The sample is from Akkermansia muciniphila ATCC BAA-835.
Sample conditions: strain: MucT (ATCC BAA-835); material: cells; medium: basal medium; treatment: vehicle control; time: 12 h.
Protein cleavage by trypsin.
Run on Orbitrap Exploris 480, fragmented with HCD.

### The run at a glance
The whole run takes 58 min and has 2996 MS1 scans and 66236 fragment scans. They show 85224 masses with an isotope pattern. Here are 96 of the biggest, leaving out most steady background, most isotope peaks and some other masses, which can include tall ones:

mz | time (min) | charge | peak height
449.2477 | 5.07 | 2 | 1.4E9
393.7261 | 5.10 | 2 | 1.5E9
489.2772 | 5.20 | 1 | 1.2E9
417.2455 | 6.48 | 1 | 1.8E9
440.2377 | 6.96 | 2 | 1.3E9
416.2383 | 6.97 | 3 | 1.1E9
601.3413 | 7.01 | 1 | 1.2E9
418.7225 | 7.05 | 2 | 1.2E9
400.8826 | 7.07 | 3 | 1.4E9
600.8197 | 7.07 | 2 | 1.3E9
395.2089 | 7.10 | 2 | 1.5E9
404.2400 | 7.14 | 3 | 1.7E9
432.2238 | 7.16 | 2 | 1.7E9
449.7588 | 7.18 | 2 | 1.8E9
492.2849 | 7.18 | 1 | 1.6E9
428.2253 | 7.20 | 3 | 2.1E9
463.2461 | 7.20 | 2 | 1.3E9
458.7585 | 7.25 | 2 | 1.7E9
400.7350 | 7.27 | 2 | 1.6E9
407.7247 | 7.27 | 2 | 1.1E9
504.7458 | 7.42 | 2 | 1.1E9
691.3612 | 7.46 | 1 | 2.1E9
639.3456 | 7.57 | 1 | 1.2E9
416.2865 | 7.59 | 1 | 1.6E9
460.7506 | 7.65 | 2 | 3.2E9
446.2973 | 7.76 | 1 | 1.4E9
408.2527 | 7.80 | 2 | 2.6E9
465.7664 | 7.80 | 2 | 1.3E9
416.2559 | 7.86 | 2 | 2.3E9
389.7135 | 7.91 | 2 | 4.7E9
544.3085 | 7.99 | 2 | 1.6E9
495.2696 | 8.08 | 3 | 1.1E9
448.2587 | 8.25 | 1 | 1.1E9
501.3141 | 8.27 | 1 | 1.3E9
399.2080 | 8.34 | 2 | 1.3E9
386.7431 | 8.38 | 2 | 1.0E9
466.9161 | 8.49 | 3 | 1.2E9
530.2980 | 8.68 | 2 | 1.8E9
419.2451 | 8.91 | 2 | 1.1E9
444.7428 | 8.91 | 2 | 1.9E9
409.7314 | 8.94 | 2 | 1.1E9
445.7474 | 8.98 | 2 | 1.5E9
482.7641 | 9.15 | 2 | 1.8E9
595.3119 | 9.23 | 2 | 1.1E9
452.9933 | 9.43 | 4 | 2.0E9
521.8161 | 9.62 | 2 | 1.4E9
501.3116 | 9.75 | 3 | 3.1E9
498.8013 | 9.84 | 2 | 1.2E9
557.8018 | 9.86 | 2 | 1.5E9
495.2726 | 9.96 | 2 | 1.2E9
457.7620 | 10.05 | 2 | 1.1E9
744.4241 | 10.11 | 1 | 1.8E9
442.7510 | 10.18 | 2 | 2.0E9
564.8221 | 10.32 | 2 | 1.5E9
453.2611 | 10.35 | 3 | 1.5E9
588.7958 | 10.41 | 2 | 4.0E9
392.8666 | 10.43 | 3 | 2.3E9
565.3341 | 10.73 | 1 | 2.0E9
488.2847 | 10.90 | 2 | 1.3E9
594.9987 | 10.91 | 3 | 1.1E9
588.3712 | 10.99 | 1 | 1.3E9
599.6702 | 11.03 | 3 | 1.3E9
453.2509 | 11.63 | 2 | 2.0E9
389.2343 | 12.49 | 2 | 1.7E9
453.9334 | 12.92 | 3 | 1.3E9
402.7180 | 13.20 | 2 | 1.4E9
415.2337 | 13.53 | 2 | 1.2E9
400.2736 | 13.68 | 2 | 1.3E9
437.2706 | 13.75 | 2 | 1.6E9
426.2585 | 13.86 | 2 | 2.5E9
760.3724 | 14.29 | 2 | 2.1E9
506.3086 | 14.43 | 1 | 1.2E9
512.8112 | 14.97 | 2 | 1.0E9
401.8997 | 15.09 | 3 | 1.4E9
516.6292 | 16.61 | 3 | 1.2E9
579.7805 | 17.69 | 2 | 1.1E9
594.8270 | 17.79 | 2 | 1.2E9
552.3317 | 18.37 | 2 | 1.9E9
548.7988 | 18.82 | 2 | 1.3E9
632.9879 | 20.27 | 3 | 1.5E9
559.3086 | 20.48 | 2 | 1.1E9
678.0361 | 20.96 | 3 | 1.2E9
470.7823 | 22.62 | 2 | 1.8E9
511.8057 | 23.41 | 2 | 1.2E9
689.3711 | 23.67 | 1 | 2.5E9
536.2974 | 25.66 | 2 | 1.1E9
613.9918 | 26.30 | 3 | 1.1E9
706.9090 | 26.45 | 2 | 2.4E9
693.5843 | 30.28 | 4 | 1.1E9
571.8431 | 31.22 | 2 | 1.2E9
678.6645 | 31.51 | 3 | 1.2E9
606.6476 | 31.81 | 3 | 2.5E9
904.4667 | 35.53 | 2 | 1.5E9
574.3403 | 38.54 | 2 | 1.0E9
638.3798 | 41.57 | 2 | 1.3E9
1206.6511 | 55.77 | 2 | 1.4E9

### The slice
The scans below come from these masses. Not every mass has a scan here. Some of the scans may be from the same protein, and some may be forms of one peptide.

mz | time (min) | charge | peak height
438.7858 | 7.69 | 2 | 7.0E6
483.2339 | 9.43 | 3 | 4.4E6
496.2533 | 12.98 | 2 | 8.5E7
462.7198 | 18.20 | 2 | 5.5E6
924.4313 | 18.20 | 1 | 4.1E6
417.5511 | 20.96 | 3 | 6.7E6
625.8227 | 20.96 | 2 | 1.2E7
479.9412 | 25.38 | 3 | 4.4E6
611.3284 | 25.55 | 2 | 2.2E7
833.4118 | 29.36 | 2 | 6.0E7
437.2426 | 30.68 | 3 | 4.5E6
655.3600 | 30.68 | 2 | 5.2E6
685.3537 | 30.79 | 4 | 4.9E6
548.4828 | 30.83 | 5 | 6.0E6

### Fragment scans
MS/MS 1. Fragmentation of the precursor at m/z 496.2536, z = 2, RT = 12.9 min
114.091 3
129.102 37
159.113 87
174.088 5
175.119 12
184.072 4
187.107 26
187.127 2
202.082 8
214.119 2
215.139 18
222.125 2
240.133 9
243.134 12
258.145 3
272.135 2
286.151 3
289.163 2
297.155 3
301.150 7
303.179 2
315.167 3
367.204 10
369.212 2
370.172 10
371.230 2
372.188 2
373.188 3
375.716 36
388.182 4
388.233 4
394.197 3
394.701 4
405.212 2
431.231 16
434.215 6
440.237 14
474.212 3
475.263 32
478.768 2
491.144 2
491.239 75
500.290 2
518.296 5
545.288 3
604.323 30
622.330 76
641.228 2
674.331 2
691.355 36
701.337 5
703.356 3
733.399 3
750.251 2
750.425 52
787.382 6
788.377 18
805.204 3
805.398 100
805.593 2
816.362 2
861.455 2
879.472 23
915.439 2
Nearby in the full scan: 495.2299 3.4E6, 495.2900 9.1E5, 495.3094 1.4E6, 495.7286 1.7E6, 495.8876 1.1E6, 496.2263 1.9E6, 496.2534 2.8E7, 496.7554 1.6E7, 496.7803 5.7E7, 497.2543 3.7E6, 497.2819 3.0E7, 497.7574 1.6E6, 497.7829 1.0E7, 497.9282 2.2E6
First choice: SVNSIGMQR
Match probability: 99%
From: Acyl-[acyl-carrier-protein]--UDP-N-acetylglucosamine O-acyltransferase (lpxA, B2ULY0)
Peak annotations: {"y1": 175.12, "y2": 303.18, "y3": 434.22, "y4": 491.24, "y5": 604.32, "y6": 691.36, "y7": 805.40, "b2": 187.11, "b3": 301.15, "b4": 388.18, "y2-NH3": 286.15, "y4-NH3": 474.21, "y6-NH3": 674.33, "y7-H2O": 787.38, "y7-NH3": 788.38, "y7-H2O^2": 394.20, "b4-H2O": 370.17, "a2": 159.11, "internal-NS-CO": 174.09, "internal-NS-H2O": 184.07, "internal-NS": 202.08, "internal-VN": 214.12, "internal-SIG-H2O": 240.13, "internal-SIG": 258.15, "internal-NSI-H2O": 297.16, "internal-NSI": 315.17, "internal-NSIG": 372.19}
Likely co-fragmented peptide: IEKFSVNR (2+, m/z 496.78): b2 243.13, y2 289.16, b3 371.23, y3 388.23, y4 475.26, b4 518.30, y5 622.33, y6 750.43, y7 879.47

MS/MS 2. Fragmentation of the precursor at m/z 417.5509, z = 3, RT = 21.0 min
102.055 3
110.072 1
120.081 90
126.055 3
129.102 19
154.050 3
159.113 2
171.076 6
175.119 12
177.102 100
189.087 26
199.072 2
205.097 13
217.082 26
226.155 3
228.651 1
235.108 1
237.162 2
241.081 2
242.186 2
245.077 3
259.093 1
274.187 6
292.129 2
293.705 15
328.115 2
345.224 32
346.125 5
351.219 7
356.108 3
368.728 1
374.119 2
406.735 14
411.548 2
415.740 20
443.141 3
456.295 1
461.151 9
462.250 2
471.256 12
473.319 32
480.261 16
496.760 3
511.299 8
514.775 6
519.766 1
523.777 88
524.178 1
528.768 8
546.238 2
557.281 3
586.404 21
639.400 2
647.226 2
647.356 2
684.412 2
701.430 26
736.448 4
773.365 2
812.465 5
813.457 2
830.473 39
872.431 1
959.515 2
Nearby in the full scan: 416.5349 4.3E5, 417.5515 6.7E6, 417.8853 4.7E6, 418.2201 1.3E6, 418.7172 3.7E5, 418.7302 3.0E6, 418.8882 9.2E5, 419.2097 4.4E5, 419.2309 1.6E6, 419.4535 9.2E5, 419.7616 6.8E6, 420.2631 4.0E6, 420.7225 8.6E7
First choice: GFSEEDLKAVR
Match probability: 99%
From: Acyl-[acyl-carrier-protein]--UDP-N-acetylglucosamine O-acyltransferase (lpxA, B2ULY0)
Peak annotations: {"y1": 175.12, "y2": 274.19, "y3": 345.22, "y4": 473.32, "y4^2": 237.16, "y5": 586.40, "y5^2": 293.71, "y6": 701.43, "y6^2": 351.22, "y7": 830.47, "y7^2": 415.74, "y8": 959.52, "y8^2": 480.26, "y9^2": 523.78, "b2": 205.10, "b3": 292.13, "y4-NH3": 456.30, "y4-NH3^2": 228.65, "y7-H2O": 812.47, "y7-H2O^2": 406.74, "y8-H2O^2": 471.26, "y9-H2O^2": 514.78, "b6-H2O": 647.23, "a2": 177.10, "prec-H2O^3": 411.55, "internal-SE-CO": 189.09, "internal-SE-H2O": 199.07, "internal-SE": 217.08, "internal-FS": 235.11, "internal-EE-H2O": 241.08, "internal-LK": 242.19, "internal-ED": 245.08, "internal-EE": 259.09, "internal-SEE-H2O": 328.12, "internal-SEE": 346.13, "internal-EED-H2O": 356.11, "internal-EED": 374.12, "internal-SEED": 461.15, "imm. E": 102.06, "imm. F": 120.08}

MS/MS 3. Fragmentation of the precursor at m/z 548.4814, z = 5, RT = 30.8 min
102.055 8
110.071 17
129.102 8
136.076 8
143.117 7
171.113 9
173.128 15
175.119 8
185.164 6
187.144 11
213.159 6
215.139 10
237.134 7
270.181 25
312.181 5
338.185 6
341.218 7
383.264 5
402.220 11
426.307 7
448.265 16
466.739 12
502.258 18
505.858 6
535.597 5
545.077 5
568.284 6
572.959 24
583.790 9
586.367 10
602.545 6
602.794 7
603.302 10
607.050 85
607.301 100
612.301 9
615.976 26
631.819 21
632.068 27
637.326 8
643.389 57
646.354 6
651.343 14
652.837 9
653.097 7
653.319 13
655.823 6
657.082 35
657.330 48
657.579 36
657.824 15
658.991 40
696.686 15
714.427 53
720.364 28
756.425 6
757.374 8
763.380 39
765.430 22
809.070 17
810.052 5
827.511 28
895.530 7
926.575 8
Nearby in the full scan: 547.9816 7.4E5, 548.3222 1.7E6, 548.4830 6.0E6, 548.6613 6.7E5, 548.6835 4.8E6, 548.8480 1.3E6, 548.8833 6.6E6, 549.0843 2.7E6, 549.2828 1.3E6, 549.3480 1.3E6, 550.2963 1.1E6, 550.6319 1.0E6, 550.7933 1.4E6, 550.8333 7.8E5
First choice: LTVHEALEELRHSGYAENAC[Propionamide]LRR
Match probability: 70%
From: Acyl-[acyl-carrier-protein]--UDP-N-acetylglucosamine O-acyltransferase (lpxA, B2ULY0), if the peptide is right
Peak annotations: {"y1": 175.12, "y6^2": 402.22, "y7^2": 466.74, "y8^2": 502.26, "y9^2": 583.79, "y10^2": 612.30, "y11^2": 655.82, "y14^3": 572.96, "y15^3": 615.98, "y16^3": 658.99, "y17^3": 696.69, "y18^3": 720.36, "y19^3": 763.38, "y20^3": 809.07, "b2": 215.14, "b6": 651.34, "b11^2": 646.35, "y10-H2O^2": 603.30, "a2": 187.14, "prec-NH3^5": 545.08, "imm. E": 102.06, "imm. H": 110.07, "imm. Y": 136.08}

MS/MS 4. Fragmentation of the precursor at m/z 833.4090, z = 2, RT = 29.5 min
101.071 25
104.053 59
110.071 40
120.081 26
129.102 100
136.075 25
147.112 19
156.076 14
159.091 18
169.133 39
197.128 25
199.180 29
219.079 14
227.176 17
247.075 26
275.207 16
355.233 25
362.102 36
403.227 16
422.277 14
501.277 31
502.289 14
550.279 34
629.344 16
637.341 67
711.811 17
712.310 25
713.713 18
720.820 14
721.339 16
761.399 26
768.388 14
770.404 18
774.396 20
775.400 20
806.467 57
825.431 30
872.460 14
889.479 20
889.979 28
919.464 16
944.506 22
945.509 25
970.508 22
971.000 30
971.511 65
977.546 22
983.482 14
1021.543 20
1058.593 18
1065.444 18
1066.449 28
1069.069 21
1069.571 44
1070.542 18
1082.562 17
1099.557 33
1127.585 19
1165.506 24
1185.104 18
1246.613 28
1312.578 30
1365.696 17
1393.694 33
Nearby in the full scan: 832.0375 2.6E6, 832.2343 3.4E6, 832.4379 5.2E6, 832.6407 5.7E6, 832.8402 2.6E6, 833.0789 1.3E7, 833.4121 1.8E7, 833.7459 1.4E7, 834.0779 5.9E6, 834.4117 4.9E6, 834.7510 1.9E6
First choice: IIQFVETSERGFCH
Match probability: 90%
From: Acyl-[acyl-carrier-protein]--UDP-N-acetylglucosamine O-acyltransferase (lpxA, B2ULY0)
Peak annotations: {"y1": 156.08, "y9": 1065.44, "b2": 227.18, "b3": 355.23, "y12-NH3^2": 711.81, "a2": 199.18, "imm. Q": 101.07, "imm. H": 110.07, "imm. F": 120.08, "y12-NH3^2 13C": 712.31}
Likely co-fragmented peptide: MDDPVYDYELAKLAVHPHAQGK (3+, m/z 833.08): y1 147.11, b2 247.08, b3 362.10, y4 403.23, y6 637.34, y7 774.40, y9 944.51

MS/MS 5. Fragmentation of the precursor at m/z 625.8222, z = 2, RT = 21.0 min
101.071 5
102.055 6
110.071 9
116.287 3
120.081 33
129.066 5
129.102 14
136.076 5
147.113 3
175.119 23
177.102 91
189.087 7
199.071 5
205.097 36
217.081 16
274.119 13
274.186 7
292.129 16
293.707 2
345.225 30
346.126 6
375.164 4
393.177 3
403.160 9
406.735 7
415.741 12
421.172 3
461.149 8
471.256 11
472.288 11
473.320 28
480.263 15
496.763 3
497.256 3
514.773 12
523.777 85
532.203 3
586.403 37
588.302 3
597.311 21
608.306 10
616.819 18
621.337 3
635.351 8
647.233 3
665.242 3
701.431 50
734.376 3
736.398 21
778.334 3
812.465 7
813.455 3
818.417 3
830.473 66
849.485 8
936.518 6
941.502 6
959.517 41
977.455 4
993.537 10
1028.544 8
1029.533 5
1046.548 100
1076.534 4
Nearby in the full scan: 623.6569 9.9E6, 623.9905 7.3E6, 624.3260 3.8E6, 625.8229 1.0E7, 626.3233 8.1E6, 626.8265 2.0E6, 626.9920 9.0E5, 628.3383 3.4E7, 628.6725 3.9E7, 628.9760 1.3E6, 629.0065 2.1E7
The same neutral mass as scan 2, in a different charge state and at about the same time. The peaks in common include scan 2's y5, y5^2, y6, y7, y7^2, y8, y8^2 and y9^2.
First choice: GFSEEDLKAVR
Match probability: 99%
From: Acyl-[acyl-carrier-protein]--UDP-N-acetylglucosamine O-acyltransferase (lpxA, B2ULY0)
Peak annotations: {"y1": 175.12, "y2": 274.19, "y3": 345.23, "y4": 473.32, "y5": 586.40, "y5^2": 293.71, "y6": 701.43, "y7": 830.47, "y7^2": 415.74, "y8": 959.52, "y8^2": 480.26, "y9": 1046.55, "y9^2": 523.78, "y10^2": 597.31, "b2": 205.10, "b3": 292.13, "b4": 421.17, "b6": 665.24, "b9": 977.46, "b10": 1076.53, "y7-H2O": 812.47, "y7-NH3": 813.46, "y7-H2O^2": 406.74, "y8-H2O": 941.50, "y8-H2O^2": 471.26, "y9-H2O": 1028.54, "y9-H2O^2": 514.77, "y10-H2O^2": 588.30, "b3-H2O": 274.12, "b4-H2O": 403.16, "b5-H2O": 532.20, "b6-H2O": 647.23, "a2": 177.10, "a4": 393.18, "prec-H2O^2": 616.82, "internal-SE-CO": 189.09, "internal-SE-H2O": 199.07, "internal-SE": 217.08, "internal-SEE": 346.13, "internal-SEED": 461.15, "imm. E": 102.06, "imm. F": 120.08}
Likely co-fragmented peptide: GAEGSITYPTVR (2+, m/z 625.82): b2 129.07, y4 472.29, y5 635.35, y6 736.40, y7 849.49, y8 936.52, y9 993.54

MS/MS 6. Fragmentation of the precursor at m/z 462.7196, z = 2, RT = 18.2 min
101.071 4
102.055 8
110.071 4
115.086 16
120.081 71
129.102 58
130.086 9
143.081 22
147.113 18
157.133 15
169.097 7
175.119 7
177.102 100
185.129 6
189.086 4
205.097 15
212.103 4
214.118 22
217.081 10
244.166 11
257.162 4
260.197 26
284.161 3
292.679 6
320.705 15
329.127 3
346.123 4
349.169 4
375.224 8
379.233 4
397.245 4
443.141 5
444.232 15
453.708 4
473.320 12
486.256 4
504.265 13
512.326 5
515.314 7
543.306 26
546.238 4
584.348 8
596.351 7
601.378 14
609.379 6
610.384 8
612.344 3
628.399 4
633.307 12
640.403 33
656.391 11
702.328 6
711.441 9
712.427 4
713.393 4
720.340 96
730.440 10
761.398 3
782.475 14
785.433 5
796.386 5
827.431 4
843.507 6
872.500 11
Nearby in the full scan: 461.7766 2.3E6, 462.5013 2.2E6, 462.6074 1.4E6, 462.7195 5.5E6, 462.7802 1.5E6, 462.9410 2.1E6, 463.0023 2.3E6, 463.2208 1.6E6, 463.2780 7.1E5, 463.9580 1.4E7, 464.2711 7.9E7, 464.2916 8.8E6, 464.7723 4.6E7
Compared with scan 5, the neutral mass is about 326.21 Da lighter. Shared peaks include that scan's b2. Moved by the same mass: that scan's y4 to 147.11 (y1 here), y5 to 260.20 (y2 here), y6 to 375.22 (y3 here), y7 to 504.27 (y4 here), y8 to 633.31 (y5 here).
First choice: GFSEEDLK
Match probability: 99%
From: Acyl-[acyl-carrier-protein]--UDP-N-acetylglucosamine O-acyltransferase (lpxA, B2ULY0)
Peak annotations: {"y1": 147.11, "y2": 260.20, "y3": 375.22, "y4": 504.27, "y5": 633.31, "y6": 720.34, "b2": 205.10, "y1-H2O": 129.10, "y1-NH3": 130.09, "y4-H2O": 486.26, "y6-H2O": 702.33, "a2": 177.10, "prec-H2O^2": 453.71, "internal-SE-CO": 189.09, "internal-SE": 217.08, "internal-SEE": 346.12, "imm. E": 102.06, "imm. F": 120.08}
Likely co-fragmented peptide: RACIVLEQGLKR (3+, m/z 462.61): y1 175.12, y4 473.32, b5 543.31, y5 601.38, b6 656.39, b7 785.43, y7 843.51

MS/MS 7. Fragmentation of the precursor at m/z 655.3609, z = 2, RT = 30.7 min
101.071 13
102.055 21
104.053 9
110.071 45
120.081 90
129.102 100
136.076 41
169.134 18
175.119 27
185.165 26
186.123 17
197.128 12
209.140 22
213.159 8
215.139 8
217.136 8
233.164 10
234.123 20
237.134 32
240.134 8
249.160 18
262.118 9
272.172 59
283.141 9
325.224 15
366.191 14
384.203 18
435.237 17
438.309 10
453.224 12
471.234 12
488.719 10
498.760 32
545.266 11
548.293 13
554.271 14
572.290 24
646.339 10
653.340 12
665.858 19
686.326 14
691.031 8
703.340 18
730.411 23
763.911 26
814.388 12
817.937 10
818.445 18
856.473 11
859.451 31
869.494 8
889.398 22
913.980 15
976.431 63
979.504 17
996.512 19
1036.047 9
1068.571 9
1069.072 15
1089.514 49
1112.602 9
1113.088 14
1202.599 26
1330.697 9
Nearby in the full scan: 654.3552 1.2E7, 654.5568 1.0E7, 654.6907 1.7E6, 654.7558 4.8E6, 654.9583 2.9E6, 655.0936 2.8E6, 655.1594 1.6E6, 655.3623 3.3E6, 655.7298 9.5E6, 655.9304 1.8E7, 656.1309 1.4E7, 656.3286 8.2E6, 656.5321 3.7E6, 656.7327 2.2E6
First choice: LTVHEALEELR
Match probability: 99%
From: Acyl-[acyl-carrier-protein]--UDP-N-acetylglucosamine O-acyltransferase (lpxA, B2ULY0)
Peak annotations: {"y1": 175.12, "y6": 730.41, "y7": 859.45, "y8": 996.51, "y8^2": 498.76, "y9^2": 548.29, "b2": 215.14, "b2-H2O": 197.13, "imm. E": 102.06, "imm. H": 110.07}
Likely co-fragmented peptide: HVFSTNQENFLMDGKPVKIISGEMHYPR (5+, m/z 655.73): b2 237.13, y2 272.17, b3 384.20, y3 435.24, b4 471.23, y4 572.29, b6 686.33, b7 814.39, y7 889.40, y8 976.43, y9 1089.51, y10 1202.60, y11 1330.70

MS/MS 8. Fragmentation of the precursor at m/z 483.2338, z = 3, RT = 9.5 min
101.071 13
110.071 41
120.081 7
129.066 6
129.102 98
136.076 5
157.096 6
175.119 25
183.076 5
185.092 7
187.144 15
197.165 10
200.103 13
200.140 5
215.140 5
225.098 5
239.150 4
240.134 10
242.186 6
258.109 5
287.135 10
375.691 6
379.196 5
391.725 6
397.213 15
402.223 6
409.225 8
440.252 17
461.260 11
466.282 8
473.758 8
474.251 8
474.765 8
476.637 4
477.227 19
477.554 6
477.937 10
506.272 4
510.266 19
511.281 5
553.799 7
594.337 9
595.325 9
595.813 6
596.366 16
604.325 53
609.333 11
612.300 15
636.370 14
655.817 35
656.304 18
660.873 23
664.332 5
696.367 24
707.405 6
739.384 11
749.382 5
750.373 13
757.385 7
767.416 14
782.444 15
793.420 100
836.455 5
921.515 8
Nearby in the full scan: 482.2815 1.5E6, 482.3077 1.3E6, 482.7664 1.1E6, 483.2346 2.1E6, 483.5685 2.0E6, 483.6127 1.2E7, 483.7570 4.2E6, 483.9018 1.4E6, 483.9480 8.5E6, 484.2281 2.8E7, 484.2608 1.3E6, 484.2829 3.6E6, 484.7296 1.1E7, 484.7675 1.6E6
First choice: HSGYAENAC[Propionamide]LRR
Match probability: 35%
From: Acyl-[acyl-carrier-protein]--UDP-N-acetylglucosamine O-acyltransferase (lpxA, B2ULY0), if the peptide is right
Peak annotations: {"y1": 175.12, "y6^2": 402.22, "y10^2": 612.30, "y11^2": 655.82, "b2": 225.10, "prec-H2O^3": 477.23, "prec-NH3^3": 477.55, "imm. H": 110.07, "imm. Y": 136.08}

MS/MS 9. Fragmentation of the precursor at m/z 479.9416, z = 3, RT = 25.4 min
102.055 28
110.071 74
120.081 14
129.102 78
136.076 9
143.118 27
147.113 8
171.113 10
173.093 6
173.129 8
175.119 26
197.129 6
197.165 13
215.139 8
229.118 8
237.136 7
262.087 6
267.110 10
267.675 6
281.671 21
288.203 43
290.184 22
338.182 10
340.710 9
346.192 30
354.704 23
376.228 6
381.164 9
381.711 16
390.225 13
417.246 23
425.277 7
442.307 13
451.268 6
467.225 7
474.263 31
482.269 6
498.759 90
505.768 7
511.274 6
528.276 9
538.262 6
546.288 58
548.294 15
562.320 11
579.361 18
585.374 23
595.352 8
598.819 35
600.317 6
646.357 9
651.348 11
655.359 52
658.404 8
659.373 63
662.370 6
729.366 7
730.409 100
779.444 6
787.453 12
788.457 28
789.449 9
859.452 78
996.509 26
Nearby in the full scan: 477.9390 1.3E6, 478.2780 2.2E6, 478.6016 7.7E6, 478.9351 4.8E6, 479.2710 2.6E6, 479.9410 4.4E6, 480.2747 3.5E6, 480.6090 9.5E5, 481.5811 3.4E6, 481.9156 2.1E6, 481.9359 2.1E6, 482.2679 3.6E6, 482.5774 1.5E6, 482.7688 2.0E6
Compared with scan 7, the neutral mass is about 128.10 Da heavier. Recurring here: scan 7's y1, y6, y7, y8, y8^2 and y9^2.
First choice: KLTVHEALEELR
Match probability: 99%
From: Acyl-[acyl-carrier-protein]--UDP-N-acetylglucosamine O-acyltransferase (lpxA, B2ULY0)
Peak annotations: {"y1": 175.12, "y2": 288.20, "y3": 417.25, "y4": 546.29, "y5": 659.37, "y6": 730.41, "y7": 859.45, "y8": 996.51, "y8^2": 498.76, "y9^2": 548.29, "y10^2": 598.82, "y11^2": 655.36, "b4": 442.31, "b5": 579.36, "b5^2": 290.18, "b6^2": 354.70, "b7": 779.44, "b7^2": 390.23, "y4-H2O": 528.28, "y11-H2O^2": 646.36, "b4-NH3": 425.28, "b5-NH3^2": 281.67, "b6-NH3^2": 346.19, "b7-NH3^2": 381.71, "prec-NH3^3": 474.26, "internal-LT-H2O": 197.13, "internal-LT": 215.14, "internal-VH": 237.14, "internal-HE": 267.11, "internal-TVH": 338.18, "internal-LTVH": 451.27, "internal-TVHE": 467.23, "imm. E": 102.06, "imm. H": 110.07}

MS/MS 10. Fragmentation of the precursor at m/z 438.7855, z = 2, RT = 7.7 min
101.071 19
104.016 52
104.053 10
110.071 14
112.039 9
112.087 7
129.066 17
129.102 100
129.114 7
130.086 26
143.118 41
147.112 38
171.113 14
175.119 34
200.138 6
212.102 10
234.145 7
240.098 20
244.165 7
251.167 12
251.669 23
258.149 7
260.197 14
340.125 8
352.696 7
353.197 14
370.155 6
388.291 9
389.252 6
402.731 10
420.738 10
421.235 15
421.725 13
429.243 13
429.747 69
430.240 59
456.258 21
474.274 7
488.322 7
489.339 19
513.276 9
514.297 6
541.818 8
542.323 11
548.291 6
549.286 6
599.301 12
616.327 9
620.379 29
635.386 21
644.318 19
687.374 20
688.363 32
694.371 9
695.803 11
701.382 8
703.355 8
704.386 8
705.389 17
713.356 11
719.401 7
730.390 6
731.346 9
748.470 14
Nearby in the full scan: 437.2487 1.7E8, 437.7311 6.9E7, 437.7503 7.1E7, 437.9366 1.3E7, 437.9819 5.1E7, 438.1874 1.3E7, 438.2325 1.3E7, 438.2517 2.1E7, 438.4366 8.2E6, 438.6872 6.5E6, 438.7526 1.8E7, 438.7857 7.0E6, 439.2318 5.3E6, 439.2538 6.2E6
First choice: KLFVNKK
Match probability: 90%
From: Acyl-[acyl-carrier-protein]--UDP-N-acetylglucosamine O-acyltransferase (lpxA, B2ULY0)
Peak annotations: {"y1": 147.11, "y5": 635.39, "y6": 748.47, "b3": 389.25, "b4": 488.32, "y1-H2O": 129.10, "y1-NH3": 130.09}
Likely co-fragmented peptide: QQMTKLK (2+, m/z 438.75): y2 260.20, y3 388.29, y4 489.34, y5 620.38, b6 730.39

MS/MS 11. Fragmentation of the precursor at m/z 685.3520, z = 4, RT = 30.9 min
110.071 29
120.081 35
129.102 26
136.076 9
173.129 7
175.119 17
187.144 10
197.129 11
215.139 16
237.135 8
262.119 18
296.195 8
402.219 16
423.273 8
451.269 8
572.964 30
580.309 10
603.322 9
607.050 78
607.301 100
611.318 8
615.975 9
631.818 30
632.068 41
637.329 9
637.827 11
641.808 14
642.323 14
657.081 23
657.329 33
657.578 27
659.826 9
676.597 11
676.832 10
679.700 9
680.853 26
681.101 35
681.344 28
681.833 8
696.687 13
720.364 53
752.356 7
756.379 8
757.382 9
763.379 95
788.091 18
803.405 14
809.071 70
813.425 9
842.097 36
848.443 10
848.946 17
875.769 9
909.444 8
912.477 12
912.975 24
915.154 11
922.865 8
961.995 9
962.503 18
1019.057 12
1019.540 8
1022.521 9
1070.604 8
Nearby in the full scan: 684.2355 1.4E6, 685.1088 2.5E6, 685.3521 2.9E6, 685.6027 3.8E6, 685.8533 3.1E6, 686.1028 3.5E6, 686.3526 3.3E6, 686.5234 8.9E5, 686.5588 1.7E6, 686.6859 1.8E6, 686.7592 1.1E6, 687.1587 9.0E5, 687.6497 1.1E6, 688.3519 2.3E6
First choice: LTVHEALEELRHSGYAENAC[Propionamide]LRR
Match probability: 70%
From: Acyl-[acyl-carrier-protein]--UDP-N-acetylglucosamine O-acyltransferase (lpxA, B2ULY0), if the peptide is right
Peak annotations: {"y1": 175.12, "y6^2": 402.22, "y14^3": 572.96, "y15^3": 615.98, "y17^3": 696.69, "y18^3": 720.36, "y19^3": 763.38, "y20^3": 809.07, "y20^4": 607.05, "y21^3": 842.10, "y21^4": 631.82, "y22^3": 875.77, "y22^4": 657.08, "b2": 215.14, "b4": 451.27, "b5": 580.31, "b9": 1022.52, "b21^3": 803.41, "b2-H2O": 197.13, "b3-H2O": 296.20, "a2": 187.14, "a4": 423.27, "prec-H2O^4": 680.85, "prec-NH3^4": 681.10, "internal-VH": 237.14, "imm. H": 110.07, "imm. Y": 136.08, "y20^4 13C": 607.30, "y21^4 13C": 632.07, "y22^4 13C": 657.33, "y22^4 13C2": 657.58}

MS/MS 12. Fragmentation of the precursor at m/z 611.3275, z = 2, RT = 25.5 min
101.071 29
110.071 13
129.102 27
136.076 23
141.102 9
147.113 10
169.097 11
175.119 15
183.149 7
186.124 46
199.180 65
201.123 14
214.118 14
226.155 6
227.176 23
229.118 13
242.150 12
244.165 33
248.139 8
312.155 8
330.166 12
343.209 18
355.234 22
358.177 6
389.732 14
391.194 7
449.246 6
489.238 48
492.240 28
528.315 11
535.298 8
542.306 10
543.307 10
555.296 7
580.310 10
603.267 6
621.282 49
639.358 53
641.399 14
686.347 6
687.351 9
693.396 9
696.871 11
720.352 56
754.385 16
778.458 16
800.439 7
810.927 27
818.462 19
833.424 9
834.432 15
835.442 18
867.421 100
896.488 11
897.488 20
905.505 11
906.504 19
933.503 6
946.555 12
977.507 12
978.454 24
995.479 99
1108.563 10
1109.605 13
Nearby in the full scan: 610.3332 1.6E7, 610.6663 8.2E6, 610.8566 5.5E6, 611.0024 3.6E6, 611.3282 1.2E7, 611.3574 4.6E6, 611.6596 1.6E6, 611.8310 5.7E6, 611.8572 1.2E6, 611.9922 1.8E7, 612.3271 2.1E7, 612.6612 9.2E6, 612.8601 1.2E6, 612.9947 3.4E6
Against scan 4, this peptide measures about 444.16 Da lighter. The peaks in common include that scan's b2 and b3. Moved by the same mass: that scan's y9 to 621.28 (y5 here).
First choice: IIQFVETSER
Match probability: 99%
From: Acyl-[acyl-carrier-protein]--UDP-N-acetylglucosamine O-acyltransferase (lpxA, B2ULY0)
Peak annotations: {"y1": 175.12, "y3": 391.19, "y4": 492.24, "y5": 621.28, "y6": 720.35, "y7": 867.42, "y8": 995.48, "y9": 1108.56, "b2": 227.18, "b3": 355.23, "y5-H2O": 603.27, "y8-NH3": 978.45, "y8-H2O^2": 489.24, "a2": 199.18, "internal-IQ": 242.15, "imm. Q": 101.07}
Likely co-fragmented peptide: DLTLHIAAAAPK (2+, m/z 610.85): y1 147.11, b2 229.12, y2 244.17, b3 330.17, y6 528.32, b5 580.31, y7 641.40, b6 693.40, y8 778.46, b9 906.50

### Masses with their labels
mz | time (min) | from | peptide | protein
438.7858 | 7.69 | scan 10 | KLFVNKK | lpxA
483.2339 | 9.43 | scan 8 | HSGYAENAC[Propionamide]LRR (only a guess) | lpxA, if the peptide is right
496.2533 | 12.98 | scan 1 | SVNSIGMQR | lpxA
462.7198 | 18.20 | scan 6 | GFSEEDLK | lpxA
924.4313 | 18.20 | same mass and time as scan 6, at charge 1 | GFSEEDLK | lpxA
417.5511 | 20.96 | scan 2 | GFSEEDLKAVR | lpxA
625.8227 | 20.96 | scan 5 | GFSEEDLKAVR | lpxA
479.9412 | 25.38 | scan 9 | KLTVHEALEELR | lpxA
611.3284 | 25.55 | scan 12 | IIQFVETSER | lpxA
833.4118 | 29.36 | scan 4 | IIQFVETSERGFCH | lpxA
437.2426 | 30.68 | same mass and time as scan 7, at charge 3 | LTVHEALEELR | lpxA
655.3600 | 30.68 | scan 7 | LTVHEALEELR | lpxA
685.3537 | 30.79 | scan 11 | LTVHEALEELRHSGYAENAC[Propionamide]LRR (uncertain) | lpxA, if the peptide is right
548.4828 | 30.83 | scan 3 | LTVHEALEELRHSGYAENAC[Propionamide]LRR (uncertain) | lpxA, if the peptide is right

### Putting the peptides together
- Scans 1, 2, 4, 5, 6, 7, 9, 10 and 12: 8 peptides of Acyl-[acyl-carrier-protein]--UDP-N-acetylglucosamine O-acyltransferase (lpxA, B2ULY0). These scans cover residues 191-199, 201-211, 216-233 and 246-259 of its 259 residues. Scans 3, 8 and 11 may belong here too.